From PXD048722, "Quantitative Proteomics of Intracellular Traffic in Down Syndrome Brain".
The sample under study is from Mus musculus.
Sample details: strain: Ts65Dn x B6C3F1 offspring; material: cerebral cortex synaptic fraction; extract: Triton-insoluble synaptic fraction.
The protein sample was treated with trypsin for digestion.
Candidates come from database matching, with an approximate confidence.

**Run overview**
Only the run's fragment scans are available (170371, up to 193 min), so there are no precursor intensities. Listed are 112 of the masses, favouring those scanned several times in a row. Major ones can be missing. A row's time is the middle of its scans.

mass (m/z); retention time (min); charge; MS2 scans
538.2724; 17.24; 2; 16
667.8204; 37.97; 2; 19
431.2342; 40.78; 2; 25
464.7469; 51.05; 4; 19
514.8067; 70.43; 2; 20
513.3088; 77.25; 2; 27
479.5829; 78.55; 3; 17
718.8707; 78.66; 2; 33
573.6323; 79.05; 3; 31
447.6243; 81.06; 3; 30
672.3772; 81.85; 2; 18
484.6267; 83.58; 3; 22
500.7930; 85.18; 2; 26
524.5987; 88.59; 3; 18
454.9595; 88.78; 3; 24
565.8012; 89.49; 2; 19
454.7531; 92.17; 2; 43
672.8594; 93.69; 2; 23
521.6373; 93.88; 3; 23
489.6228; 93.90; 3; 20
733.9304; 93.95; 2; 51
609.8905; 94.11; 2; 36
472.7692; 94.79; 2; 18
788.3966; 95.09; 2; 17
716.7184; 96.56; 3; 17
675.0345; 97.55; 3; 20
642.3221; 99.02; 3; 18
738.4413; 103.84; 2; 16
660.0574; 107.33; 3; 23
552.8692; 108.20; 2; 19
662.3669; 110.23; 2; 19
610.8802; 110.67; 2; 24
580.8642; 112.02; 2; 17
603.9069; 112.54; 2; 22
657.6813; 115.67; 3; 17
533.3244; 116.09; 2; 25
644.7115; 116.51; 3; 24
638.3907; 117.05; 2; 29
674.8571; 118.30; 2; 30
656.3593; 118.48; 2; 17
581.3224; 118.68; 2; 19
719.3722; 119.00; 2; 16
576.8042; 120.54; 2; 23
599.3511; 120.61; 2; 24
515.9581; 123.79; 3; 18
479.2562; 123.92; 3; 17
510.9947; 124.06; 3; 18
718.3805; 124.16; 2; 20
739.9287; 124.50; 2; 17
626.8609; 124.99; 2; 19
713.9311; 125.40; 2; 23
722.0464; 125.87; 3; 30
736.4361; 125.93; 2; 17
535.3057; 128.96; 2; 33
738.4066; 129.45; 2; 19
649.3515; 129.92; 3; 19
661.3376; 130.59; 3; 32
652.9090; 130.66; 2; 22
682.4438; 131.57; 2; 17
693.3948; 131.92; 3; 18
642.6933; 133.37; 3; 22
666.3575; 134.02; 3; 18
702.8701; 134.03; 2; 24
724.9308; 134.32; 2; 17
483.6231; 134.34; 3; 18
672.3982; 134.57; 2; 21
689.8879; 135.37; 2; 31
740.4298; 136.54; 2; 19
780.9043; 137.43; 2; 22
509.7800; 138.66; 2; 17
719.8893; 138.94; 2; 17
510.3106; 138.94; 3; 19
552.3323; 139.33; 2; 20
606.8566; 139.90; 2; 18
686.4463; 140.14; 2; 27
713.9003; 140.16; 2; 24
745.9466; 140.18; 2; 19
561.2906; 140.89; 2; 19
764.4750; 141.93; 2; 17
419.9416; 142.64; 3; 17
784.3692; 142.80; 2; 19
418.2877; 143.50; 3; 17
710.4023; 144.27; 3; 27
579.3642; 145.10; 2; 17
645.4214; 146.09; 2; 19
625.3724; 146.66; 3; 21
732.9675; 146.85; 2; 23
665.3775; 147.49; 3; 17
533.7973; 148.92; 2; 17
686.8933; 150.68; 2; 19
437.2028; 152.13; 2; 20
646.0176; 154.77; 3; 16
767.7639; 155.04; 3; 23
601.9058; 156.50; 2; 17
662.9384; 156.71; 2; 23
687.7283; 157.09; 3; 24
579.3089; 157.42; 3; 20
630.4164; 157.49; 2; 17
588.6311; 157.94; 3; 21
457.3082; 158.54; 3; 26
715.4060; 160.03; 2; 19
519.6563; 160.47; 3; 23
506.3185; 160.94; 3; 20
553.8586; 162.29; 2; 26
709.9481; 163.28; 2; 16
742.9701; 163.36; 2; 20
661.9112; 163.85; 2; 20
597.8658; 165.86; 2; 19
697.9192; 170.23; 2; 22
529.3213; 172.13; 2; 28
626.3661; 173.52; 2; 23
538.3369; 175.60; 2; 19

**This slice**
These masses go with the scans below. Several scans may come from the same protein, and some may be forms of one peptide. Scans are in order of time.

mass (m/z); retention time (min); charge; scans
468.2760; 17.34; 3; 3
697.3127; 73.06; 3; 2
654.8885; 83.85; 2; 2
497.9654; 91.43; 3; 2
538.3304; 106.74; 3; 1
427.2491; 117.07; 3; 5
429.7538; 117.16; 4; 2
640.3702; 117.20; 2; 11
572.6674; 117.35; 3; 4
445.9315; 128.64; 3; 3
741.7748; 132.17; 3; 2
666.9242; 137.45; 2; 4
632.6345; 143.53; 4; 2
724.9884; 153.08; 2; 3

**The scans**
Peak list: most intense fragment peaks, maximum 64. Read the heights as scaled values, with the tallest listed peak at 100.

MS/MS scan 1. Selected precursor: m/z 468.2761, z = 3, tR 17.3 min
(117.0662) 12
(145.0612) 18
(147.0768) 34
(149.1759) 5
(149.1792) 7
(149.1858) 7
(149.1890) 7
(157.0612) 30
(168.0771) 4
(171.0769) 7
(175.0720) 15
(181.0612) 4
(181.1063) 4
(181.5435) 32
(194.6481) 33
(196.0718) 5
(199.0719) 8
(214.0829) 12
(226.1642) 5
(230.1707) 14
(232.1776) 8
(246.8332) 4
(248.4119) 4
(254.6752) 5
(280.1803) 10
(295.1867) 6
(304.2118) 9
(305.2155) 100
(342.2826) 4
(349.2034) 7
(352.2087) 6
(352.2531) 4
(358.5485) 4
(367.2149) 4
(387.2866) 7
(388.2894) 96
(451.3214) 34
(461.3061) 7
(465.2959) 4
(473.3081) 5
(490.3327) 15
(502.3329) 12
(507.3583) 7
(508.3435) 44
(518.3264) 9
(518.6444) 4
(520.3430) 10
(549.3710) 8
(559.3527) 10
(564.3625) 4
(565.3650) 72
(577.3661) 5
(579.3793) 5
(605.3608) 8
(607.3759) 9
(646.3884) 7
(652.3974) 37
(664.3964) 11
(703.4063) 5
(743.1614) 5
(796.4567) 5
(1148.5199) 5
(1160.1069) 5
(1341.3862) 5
What each peak is: 451.3214 y1 +K(tmtpro); 226.1642 y1^2+; 508.3435 y2 +G; 254.6752 y2^2+; 565.3650 y3 +G; 652.3974 y4 +S; 796.4567 y6 +GS; 175.0720 b2 +SS; 607.3759 b3 +K(tmtpro); 664.3964 b4 +G; 490.3327 y2-H2O; 157.0612 b2-H2O; 295.1867 b3-H2O^2+; 646.3884 b4-H2O; 367.2149 b5-H2O^2+; 147.0768 a2; 579.3793 a3; 559.3527 int. SK(tmtpro)G-H2O; 577.3661 int. SK(tmtpro)G; 305.2155 intact tag
Proposed peptide: SSK(tmtpro)GSSGGK(tmtpro)
Confidence: firm

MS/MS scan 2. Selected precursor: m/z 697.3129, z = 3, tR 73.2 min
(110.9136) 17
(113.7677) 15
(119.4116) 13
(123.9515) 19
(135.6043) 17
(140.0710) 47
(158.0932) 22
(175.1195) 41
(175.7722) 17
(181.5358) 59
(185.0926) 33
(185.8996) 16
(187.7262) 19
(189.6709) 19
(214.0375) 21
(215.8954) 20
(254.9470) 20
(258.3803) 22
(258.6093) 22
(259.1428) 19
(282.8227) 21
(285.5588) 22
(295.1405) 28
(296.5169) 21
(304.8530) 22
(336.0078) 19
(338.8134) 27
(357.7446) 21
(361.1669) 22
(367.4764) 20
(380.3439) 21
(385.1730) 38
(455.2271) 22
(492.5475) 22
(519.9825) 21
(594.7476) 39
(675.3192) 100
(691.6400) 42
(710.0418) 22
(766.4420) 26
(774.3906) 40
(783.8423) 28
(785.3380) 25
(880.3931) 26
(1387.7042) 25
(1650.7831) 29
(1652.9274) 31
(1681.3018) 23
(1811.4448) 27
What each peak is: none
Proposed peptide: no peptide assigned

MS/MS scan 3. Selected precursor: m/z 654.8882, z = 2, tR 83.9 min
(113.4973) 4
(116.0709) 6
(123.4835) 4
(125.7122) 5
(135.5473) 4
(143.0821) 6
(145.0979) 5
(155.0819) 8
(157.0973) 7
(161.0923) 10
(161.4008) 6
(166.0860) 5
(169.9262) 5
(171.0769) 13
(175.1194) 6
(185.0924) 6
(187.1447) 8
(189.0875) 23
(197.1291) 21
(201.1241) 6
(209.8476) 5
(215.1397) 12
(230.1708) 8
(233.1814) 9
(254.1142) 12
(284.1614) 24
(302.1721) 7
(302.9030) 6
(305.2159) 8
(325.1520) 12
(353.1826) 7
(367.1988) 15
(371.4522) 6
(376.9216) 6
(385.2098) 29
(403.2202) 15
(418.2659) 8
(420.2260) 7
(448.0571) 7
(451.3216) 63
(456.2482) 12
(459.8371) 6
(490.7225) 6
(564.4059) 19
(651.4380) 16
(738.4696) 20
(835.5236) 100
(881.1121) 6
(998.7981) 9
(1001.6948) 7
What each peak is: 451.3216 y1 +K(tmtpro); 564.4059 y2 +L; 651.4380 y3 +S; 738.4696 y4 +S; 835.5236 y5 +P; 418.2659 y5^2+; 189.0875 b2 +ST; 302.1721 b3 +L; 403.2202 b4 +T; 171.0769 b2-H2O; 284.1614 b3-H2O; 385.2098 b4-H2O; 456.2482 b5-H2O; 161.0923 a2; 157.0973 int. PS-CO; 185.0924 int. PS; 187.1447 int. TL-CO; 197.1291 int. TL-H2O; 201.1241 int. SL; 215.1397 int. TL; 305.2159 intact tag
Proposed peptide: STLTAPSSLK(tmtpro)
Confidence: firm

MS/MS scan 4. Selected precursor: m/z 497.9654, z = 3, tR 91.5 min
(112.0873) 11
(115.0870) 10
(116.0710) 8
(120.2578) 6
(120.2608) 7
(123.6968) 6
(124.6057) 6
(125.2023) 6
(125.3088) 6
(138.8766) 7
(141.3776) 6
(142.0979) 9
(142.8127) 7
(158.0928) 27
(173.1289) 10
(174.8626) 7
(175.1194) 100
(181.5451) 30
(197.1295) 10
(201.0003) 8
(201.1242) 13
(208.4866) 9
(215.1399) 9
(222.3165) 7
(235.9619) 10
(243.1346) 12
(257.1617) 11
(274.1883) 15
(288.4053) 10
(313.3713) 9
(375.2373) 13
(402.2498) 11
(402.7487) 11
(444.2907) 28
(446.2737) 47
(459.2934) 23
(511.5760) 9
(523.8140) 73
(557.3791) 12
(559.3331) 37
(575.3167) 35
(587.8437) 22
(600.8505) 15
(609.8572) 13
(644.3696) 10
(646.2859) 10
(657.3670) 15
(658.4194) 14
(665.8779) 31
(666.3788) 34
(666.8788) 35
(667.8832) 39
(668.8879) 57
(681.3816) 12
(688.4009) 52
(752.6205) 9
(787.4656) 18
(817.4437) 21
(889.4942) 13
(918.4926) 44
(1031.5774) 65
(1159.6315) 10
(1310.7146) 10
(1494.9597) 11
What each peak is: 175.1194 y1 +R; 274.1883 y2 +V; 375.2373 y3 +T; 446.2737 y4 +A; 575.3167 y5 +E; 688.4009 y6 +L; 817.4437 y7 +E; 918.4926 y8 +T; 1031.5774 y9 +L; 402.7487 b4^2+; 459.2934 b5^2+ +L; 523.8140 b6^2+ +E; 559.3331 b7^2+ +A; 609.8572 b8^2+ +T; 158.0928 y1-NH3; 257.1617 y2-NH3; 557.3791 b2-NH3; 658.4194 b3-NH3; 787.4656 b4-NH3; 600.8505 b8-H2O^2+; 173.1289 int. TV-CO; 197.1295 int. LT-H2O; 201.1242 int. TV; 215.1399 int. LT; 243.1346 int. EL; 112.0873 immonium R-NH3
Proposed peptide: (tmtpro)-RLTELEATVR
Confidence: firm

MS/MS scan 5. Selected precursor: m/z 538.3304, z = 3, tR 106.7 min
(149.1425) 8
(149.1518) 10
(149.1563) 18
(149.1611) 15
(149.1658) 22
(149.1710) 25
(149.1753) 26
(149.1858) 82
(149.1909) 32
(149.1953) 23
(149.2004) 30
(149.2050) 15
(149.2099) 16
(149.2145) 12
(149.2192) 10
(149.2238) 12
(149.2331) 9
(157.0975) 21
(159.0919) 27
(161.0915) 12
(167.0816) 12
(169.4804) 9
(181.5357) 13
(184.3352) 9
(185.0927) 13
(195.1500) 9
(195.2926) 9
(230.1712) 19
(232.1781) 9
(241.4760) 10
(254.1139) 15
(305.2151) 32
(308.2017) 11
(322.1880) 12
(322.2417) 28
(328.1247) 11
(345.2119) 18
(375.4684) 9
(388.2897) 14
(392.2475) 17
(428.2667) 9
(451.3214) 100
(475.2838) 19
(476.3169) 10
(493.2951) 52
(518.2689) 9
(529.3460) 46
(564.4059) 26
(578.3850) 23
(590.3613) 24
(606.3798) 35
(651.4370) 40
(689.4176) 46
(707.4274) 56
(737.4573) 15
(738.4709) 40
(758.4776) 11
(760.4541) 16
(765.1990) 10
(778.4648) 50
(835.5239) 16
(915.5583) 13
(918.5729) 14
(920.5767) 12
Relative to scan 3, this peptide measures about 304.21 Da heavier. Shared peaks include scan 3's y1, y2, y3, y4 and y5. Moved by the same mass: scan 3's b2 to 493.2951, b3 to 606.3798, b4 to 707.4274.
What each peak is: 451.3214 y1 +K(tmtpro); 564.4059 y2 +L; 651.4370 y3 +S; 738.4709 y4 +S; 835.5239 y5 +P; 392.2475 b1 +(tmtpro)-S; 493.2951 b2 +T; 606.3798 b3 +L; 707.4274 b4 +T; 778.4648 b5 +A; 475.2838 b2-H2O; 689.4176 b4-H2O; 760.4541 b5-H2O; 578.3850 a3; 305.2151 intact tag
Proposed peptide: (tmtpro)-STLTAPSSLK(tmtpro)
Confidence: firm

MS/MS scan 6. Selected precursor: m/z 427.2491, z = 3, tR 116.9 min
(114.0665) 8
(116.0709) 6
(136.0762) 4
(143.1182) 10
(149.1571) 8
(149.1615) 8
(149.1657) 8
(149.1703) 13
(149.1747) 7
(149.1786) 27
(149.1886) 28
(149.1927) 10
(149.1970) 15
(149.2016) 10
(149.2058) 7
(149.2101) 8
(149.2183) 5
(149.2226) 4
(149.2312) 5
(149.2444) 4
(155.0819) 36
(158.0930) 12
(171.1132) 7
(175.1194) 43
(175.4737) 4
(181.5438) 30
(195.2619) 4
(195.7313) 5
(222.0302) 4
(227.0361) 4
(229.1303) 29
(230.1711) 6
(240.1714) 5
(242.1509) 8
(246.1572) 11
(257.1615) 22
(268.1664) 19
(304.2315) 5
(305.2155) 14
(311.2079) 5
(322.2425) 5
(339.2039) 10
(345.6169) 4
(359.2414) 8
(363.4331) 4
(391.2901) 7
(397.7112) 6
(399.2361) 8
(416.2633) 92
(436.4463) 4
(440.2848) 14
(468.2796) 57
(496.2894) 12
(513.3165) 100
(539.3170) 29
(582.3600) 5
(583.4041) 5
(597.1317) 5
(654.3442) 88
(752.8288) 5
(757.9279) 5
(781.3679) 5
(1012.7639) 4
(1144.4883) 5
What each peak is: 175.1194 y1 +R; 246.1572 y2 +A; 359.2414 y3 +I; 416.2633 y4 +G; 513.3165 y5 +P; 257.1615 y5^2+; 468.2796 b1 +(tmtpro)-Y; 539.3170 b2 +A; 654.3442 b3 +D; 158.0930 y1-NH3; 229.1303 y2-NH3; 399.2361 y4-NH3; 496.2894 y5-NH3; 440.2848 a1; 143.1182 int. GI-CO; 155.0819 int. PG; 171.1132 int. GI; 242.1509 int. GIA; 268.1664 int. LPG; 339.2039 int. PGIA; 136.0762 immonium Y; 305.2155 intact tag
Proposed peptide: (tmtpro)-YADLPGIAR
Confidence: firm

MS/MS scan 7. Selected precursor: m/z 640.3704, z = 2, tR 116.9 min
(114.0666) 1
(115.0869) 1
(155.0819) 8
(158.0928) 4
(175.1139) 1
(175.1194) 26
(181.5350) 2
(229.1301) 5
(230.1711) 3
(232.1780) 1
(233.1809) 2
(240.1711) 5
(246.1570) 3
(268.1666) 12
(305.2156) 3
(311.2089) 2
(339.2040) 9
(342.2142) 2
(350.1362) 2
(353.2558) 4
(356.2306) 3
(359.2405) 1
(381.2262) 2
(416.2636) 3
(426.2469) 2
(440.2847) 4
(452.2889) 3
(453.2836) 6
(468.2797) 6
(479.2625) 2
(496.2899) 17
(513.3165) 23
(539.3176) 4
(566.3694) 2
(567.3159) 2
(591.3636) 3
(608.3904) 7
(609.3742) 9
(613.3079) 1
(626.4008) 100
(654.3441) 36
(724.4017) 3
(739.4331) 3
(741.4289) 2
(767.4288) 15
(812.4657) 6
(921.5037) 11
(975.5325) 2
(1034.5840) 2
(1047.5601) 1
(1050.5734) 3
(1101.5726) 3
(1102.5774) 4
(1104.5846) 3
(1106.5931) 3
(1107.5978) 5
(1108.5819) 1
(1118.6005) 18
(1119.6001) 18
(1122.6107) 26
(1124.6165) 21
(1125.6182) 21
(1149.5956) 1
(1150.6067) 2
The same neutral mass as scan 6, in a different charge state and at about the same time. Recurring here: scan 6's b1, b2, b3, y1, y2, y3, y4 and y5.
What each peak is: 175.1194 y1 +R; 246.1570 y2 +A; 359.2405 y3 +I; 416.2636 y4 +G; 513.3165 y5 +P; 626.4008 y6 +L; 741.4289 y7 +D; 812.4657 y8 +A; 468.2797 b1 +(tmtpro)-Y; 539.3176 b2 +A; 654.3441 b3 +D; 767.4288 b4 +L; 921.5037 b6 +PG; 1034.5840 b7 +I; 158.0928 y1-NH3; 229.1301 y2-NH3; 342.2142 y3-NH3; 496.2899 y5-NH3; 609.3742 y6-NH3; 724.4017 y7-NH3; 440.2847 a1; 739.4331 a4; 155.0819 int. PG; 268.1666 int. LPG; 339.2040 int. PGIA; 305.2156 intact tag
Proposed peptide: (tmtpro)-YADLPGIAR
Confidence: firm

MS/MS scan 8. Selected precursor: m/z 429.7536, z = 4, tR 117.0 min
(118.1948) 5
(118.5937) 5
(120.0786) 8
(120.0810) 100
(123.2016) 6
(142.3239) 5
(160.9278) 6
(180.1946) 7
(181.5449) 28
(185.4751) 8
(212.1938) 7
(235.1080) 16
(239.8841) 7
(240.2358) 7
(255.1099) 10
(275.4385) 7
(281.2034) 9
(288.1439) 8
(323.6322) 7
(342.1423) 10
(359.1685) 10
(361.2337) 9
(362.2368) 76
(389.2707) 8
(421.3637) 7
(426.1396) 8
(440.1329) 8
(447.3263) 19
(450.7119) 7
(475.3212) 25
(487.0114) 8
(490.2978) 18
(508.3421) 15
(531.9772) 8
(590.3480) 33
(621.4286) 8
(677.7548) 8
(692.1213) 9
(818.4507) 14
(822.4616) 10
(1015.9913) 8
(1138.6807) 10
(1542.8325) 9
What each peak is: 508.3421 y2 +GK(tmtpro); 621.4286 y3 +I; 389.2707 y4^2+ +R; 490.2978 y6^2+ +SD; 362.2368 b1 +(tmtpro)-G; 475.3212 b2 +L; 590.3480 b3 +D; 447.3263 a2; 235.1080 int. FS; 359.1685 int. SDR; 120.0810 immonium F
Proposed peptide: (tmtpro)-GLDFSDRIGK(tmtpro)
Confidence: firm

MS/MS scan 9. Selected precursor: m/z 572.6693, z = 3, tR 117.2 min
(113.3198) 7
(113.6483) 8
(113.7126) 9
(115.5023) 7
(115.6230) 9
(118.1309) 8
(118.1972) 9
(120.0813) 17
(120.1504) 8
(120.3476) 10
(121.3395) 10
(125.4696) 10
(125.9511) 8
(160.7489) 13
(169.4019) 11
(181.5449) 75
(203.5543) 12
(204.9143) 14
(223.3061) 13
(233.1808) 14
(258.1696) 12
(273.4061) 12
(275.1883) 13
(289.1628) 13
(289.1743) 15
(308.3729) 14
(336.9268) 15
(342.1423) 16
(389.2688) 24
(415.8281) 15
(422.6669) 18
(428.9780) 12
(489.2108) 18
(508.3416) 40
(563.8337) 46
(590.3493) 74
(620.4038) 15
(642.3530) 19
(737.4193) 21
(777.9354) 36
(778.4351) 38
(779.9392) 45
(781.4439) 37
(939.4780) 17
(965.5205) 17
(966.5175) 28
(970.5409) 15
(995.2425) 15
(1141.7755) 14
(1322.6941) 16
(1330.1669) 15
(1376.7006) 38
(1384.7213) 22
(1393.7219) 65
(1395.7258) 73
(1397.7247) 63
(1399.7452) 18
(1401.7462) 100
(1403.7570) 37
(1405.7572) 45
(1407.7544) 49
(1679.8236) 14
The same neutral mass as scan 8, in a different charge state and at about the same time. The peaks in common include that scan's b3, y2 and y4^2+.
What each peak is: 508.3416 y2 +GK(tmtpro); 389.2688 y4^2+ +RI; 563.8337 y7^2+ +FSD; 590.3493 b3 +(tmtpro)-GLD; 737.4193 b4 +F; 939.4780 b6 +SD; 120.0813 immonium F
Proposed peptide: (tmtpro)-GLDFSDRIGK(tmtpro)
Confidence: good

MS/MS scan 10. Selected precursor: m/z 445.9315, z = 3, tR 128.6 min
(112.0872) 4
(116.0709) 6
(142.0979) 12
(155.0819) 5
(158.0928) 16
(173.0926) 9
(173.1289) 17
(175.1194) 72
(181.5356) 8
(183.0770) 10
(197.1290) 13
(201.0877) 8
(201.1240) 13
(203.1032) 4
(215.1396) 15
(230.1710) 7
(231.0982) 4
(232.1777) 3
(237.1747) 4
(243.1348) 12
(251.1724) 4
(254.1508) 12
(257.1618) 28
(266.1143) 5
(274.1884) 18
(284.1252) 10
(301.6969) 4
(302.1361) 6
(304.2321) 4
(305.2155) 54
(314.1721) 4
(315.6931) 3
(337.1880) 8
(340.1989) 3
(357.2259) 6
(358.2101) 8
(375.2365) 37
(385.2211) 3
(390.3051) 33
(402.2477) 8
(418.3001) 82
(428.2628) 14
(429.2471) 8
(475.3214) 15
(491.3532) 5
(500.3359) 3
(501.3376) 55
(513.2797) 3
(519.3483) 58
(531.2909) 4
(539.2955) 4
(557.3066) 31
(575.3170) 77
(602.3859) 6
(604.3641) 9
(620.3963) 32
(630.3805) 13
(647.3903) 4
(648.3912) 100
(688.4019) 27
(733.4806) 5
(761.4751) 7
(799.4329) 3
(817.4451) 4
Compared with scan 4, this peptide measures about 156.10 Da lighter. The peaks in common include that scan's y1, y2, y3, y5, y6 and y7.
What each peak is: 175.1194 y1 +R; 274.1884 y2 +V; 375.2365 y3 +T; 575.3170 y5 +EA; 688.4019 y6 +L; 817.4451 y7 +E; 418.3001 b1 +(tmtpro)-L; 519.3483 b2 +T; 648.3912 b3 +E; 761.4751 b4 +L; 158.0928 y1-NH3; 257.1618 y2-NH3; 357.2259 y3-H2O; 358.2101 y3-NH3; 428.2628 y4-H2O; 429.2471 y4-NH3; 557.3066 y5-H2O; 799.4329 y7-H2O; 501.3376 b2-H2O; 630.3805 b3-H2O; 390.3051 a1; 491.3532 a2; 620.3963 a3; 733.4806 a4; 155.0819 int. AT-H2O; 173.0926 int. AT; 173.1289 int. TV-CO; 183.0770 int. EA-H2O; 201.0877 int. EA; 201.1240 int. TV; 203.1032 int. TE-CO; 215.1396 int. EL-CO; 231.0982 int. TE; 243.1348 int. EL; 284.1252 int. EAT-H2O; 302.1361 int. EAT; 314.1721 int. LEA; 112.0872 immonium R-NH3; 305.2155 intact tag
Proposed peptide: (tmtpro)-LTELEATVR
Confidence: firm

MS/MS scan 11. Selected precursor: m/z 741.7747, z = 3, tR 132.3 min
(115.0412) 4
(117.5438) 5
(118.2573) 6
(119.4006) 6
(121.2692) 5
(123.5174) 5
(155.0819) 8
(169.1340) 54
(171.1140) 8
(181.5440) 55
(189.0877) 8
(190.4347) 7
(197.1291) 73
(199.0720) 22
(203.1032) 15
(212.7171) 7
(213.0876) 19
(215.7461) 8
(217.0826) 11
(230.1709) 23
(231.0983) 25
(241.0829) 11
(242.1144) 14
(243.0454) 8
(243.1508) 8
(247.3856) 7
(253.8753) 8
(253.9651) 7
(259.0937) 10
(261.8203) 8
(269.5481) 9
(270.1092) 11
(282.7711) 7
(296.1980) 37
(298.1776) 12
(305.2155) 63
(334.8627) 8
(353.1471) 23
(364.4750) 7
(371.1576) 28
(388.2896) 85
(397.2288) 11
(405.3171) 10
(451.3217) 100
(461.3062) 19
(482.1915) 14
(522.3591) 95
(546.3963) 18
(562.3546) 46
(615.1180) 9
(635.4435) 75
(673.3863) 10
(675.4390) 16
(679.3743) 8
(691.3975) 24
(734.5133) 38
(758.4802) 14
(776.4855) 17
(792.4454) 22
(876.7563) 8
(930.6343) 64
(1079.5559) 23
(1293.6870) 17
What each peak is: 451.3217 y1 +K(tmtpro); 522.3591 y2 +A; 635.4435 y3 +L; 734.5133 y4 +V; 930.6343 y6 +PV; 217.0826 b2 +ES; 1079.5559 b7; 1293.6870 b9 +LT; 199.0720 b2-H2O; 270.1092 b3-H2O; 371.1576 b4-H2O; 189.0877 a2; 296.1980 int. PVV; 298.1776 int. TPV; 673.3863 int. EEK(tmtpro)-H2O; 675.4390 int. EK(tmtpro)L; 691.3975 int. EEK(tmtpro); 776.4855 int. EK(tmtpro)LT; 792.4454 int. TEEK(tmtpro); 305.2155 intact tag
Proposed peptide: ESATEEK(tmtpro)LTPVVLAK(tmtpro)
Confidence: firm

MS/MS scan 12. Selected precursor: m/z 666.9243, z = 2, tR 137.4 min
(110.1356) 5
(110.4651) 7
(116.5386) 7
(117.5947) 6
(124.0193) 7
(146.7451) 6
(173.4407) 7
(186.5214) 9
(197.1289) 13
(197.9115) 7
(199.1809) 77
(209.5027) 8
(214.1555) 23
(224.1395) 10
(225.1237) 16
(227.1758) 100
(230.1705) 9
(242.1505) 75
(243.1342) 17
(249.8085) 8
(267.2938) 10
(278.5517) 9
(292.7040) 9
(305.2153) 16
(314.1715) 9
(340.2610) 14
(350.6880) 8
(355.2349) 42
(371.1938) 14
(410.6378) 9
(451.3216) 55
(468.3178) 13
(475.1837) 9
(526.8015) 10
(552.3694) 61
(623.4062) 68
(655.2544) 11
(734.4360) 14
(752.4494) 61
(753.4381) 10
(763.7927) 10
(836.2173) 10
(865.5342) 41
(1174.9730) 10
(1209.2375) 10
What each peak is: 451.3216 y1 +K(tmtpro); 552.3694 y2 +T; 623.4062 y3 +A; 752.4494 y4 +E; 865.5342 y5 +L; 227.1758 b2 +LL; 340.2610 b3 +L; 468.3178 b4 +Q; 734.4360 y4-H2O; 199.1809 a2; 214.1555 int. LQ-CO; 225.1237 int. LE-H2O; 242.1505 int. LQ; 243.1342 int. LE; 314.1715 int. LEA; 355.2349 int. LLQ; 371.1938 int. QLE; 305.2153 intact tag
Proposed peptide: LLLQLEATK(tmtpro)
Confidence: firm

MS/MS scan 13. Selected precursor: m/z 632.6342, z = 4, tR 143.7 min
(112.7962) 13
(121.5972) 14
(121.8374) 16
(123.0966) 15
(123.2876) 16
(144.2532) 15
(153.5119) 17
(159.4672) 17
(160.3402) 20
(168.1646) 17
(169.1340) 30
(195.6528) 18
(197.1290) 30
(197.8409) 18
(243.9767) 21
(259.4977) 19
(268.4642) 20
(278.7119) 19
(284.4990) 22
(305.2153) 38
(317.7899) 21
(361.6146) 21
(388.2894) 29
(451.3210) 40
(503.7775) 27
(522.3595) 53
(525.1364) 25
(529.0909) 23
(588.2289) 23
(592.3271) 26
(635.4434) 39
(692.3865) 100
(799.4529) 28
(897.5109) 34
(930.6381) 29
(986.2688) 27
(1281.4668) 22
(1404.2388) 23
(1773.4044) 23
Against scan 11, the neutral mass is about 304.21 Da heavier. The peaks in common include scan 11's y1, y2, y3 and y6.
What each peak is: 451.3210 y1 +K(tmtpro); 522.3595 y2 +A; 635.4434 y3 +L; 930.6381 y6 +PVV; 592.3271 b3 +(tmtpro)-ESA; 692.3865 b7^2+; 799.4529 b9^2+ +LT; 897.5109 b11^2+ +PV; 305.2153 intact tag
Proposed peptide: (tmtpro)-ESATEEK(tmtpro)LTPVVLAK(tmtpro)
Confidence: good

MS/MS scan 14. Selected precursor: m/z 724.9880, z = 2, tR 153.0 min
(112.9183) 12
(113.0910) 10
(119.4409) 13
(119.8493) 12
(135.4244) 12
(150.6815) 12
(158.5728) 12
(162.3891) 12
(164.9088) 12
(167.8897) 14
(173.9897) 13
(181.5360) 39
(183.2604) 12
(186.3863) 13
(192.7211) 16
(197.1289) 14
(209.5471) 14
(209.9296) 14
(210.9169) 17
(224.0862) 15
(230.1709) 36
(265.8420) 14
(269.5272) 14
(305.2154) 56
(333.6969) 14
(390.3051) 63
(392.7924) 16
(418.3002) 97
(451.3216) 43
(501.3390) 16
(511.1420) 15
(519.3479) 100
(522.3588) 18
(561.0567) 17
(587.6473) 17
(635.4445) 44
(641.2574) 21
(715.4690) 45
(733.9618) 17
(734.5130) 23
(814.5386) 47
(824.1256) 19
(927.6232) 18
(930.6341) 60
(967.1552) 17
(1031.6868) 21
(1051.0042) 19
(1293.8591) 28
Against scan 11, the neutral mass is about 774.34 Da lighter. Shared peaks include that scan's y1, y2, y3, y4 and y6. Shifted by that mass: that scan's b9 to 519.3479 (b2 here).
What each peak is: 451.3216 y1 +K(tmtpro); 522.3588 y2 +A; 635.4445 y3 +L; 734.5130 y4 +V; 930.6341 y6 +PV; 1031.6868 y7 +T; 418.3002 b1 +(tmtpro)-L; 519.3479 b2 +T; 715.4690 b4 +PV; 814.5386 b5 +V; 927.6232 b6 +L; 501.3390 b2-H2O; 390.3051 a1; 197.1289 int. PV; 305.2154 intact tag
Proposed peptide: (tmtpro)-LTPVVLAK(tmtpro)
Confidence: firm

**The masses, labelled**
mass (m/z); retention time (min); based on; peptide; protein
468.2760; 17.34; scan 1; SSK(tmtpro)GSSGGK(tmtpro); Dctn2
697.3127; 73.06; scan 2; no label; -
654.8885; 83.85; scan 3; STLTAPSSLK(tmtpro); Sec24b
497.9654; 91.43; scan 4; (tmtpro)-RLTELEATVR; Dctn2
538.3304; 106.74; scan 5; (tmtpro)-STLTAPSSLK(tmtpro); Sec24b
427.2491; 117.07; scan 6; (tmtpro)-YADLPGIAR; Dctn2
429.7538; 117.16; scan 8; (tmtpro)-GLDFSDRIGK(tmtpro); Dctn2
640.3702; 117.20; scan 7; (tmtpro)-YADLPGIAR; Dctn2
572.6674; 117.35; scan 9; (tmtpro)-GLDFSDRIGK(tmtpro); Dctn2
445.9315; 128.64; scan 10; (tmtpro)-LTELEATVR; Dctn2
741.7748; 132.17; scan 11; ESATEEK(tmtpro)LTPVVLAK(tmtpro); Dctn2
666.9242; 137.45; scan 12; LLLQLEATK(tmtpro); Dctn2
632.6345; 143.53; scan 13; (tmtpro)-ESATEEK(tmtpro)LTPVVLAK(tmtpro); Dctn2
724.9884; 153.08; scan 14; (tmtpro)-LTPVVLAK(tmtpro); Dctn2

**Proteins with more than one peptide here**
- Scans 1, 4, 6, 7, 8, 9, 10, 11, 12, 13 and 14: 8 peptides of Dynactin subunit 2 (Dctn2, Q99KJ8). These scans cover residues 6-14, 66-75, 126-140, 177-194 and 231-240 of its 402 residues.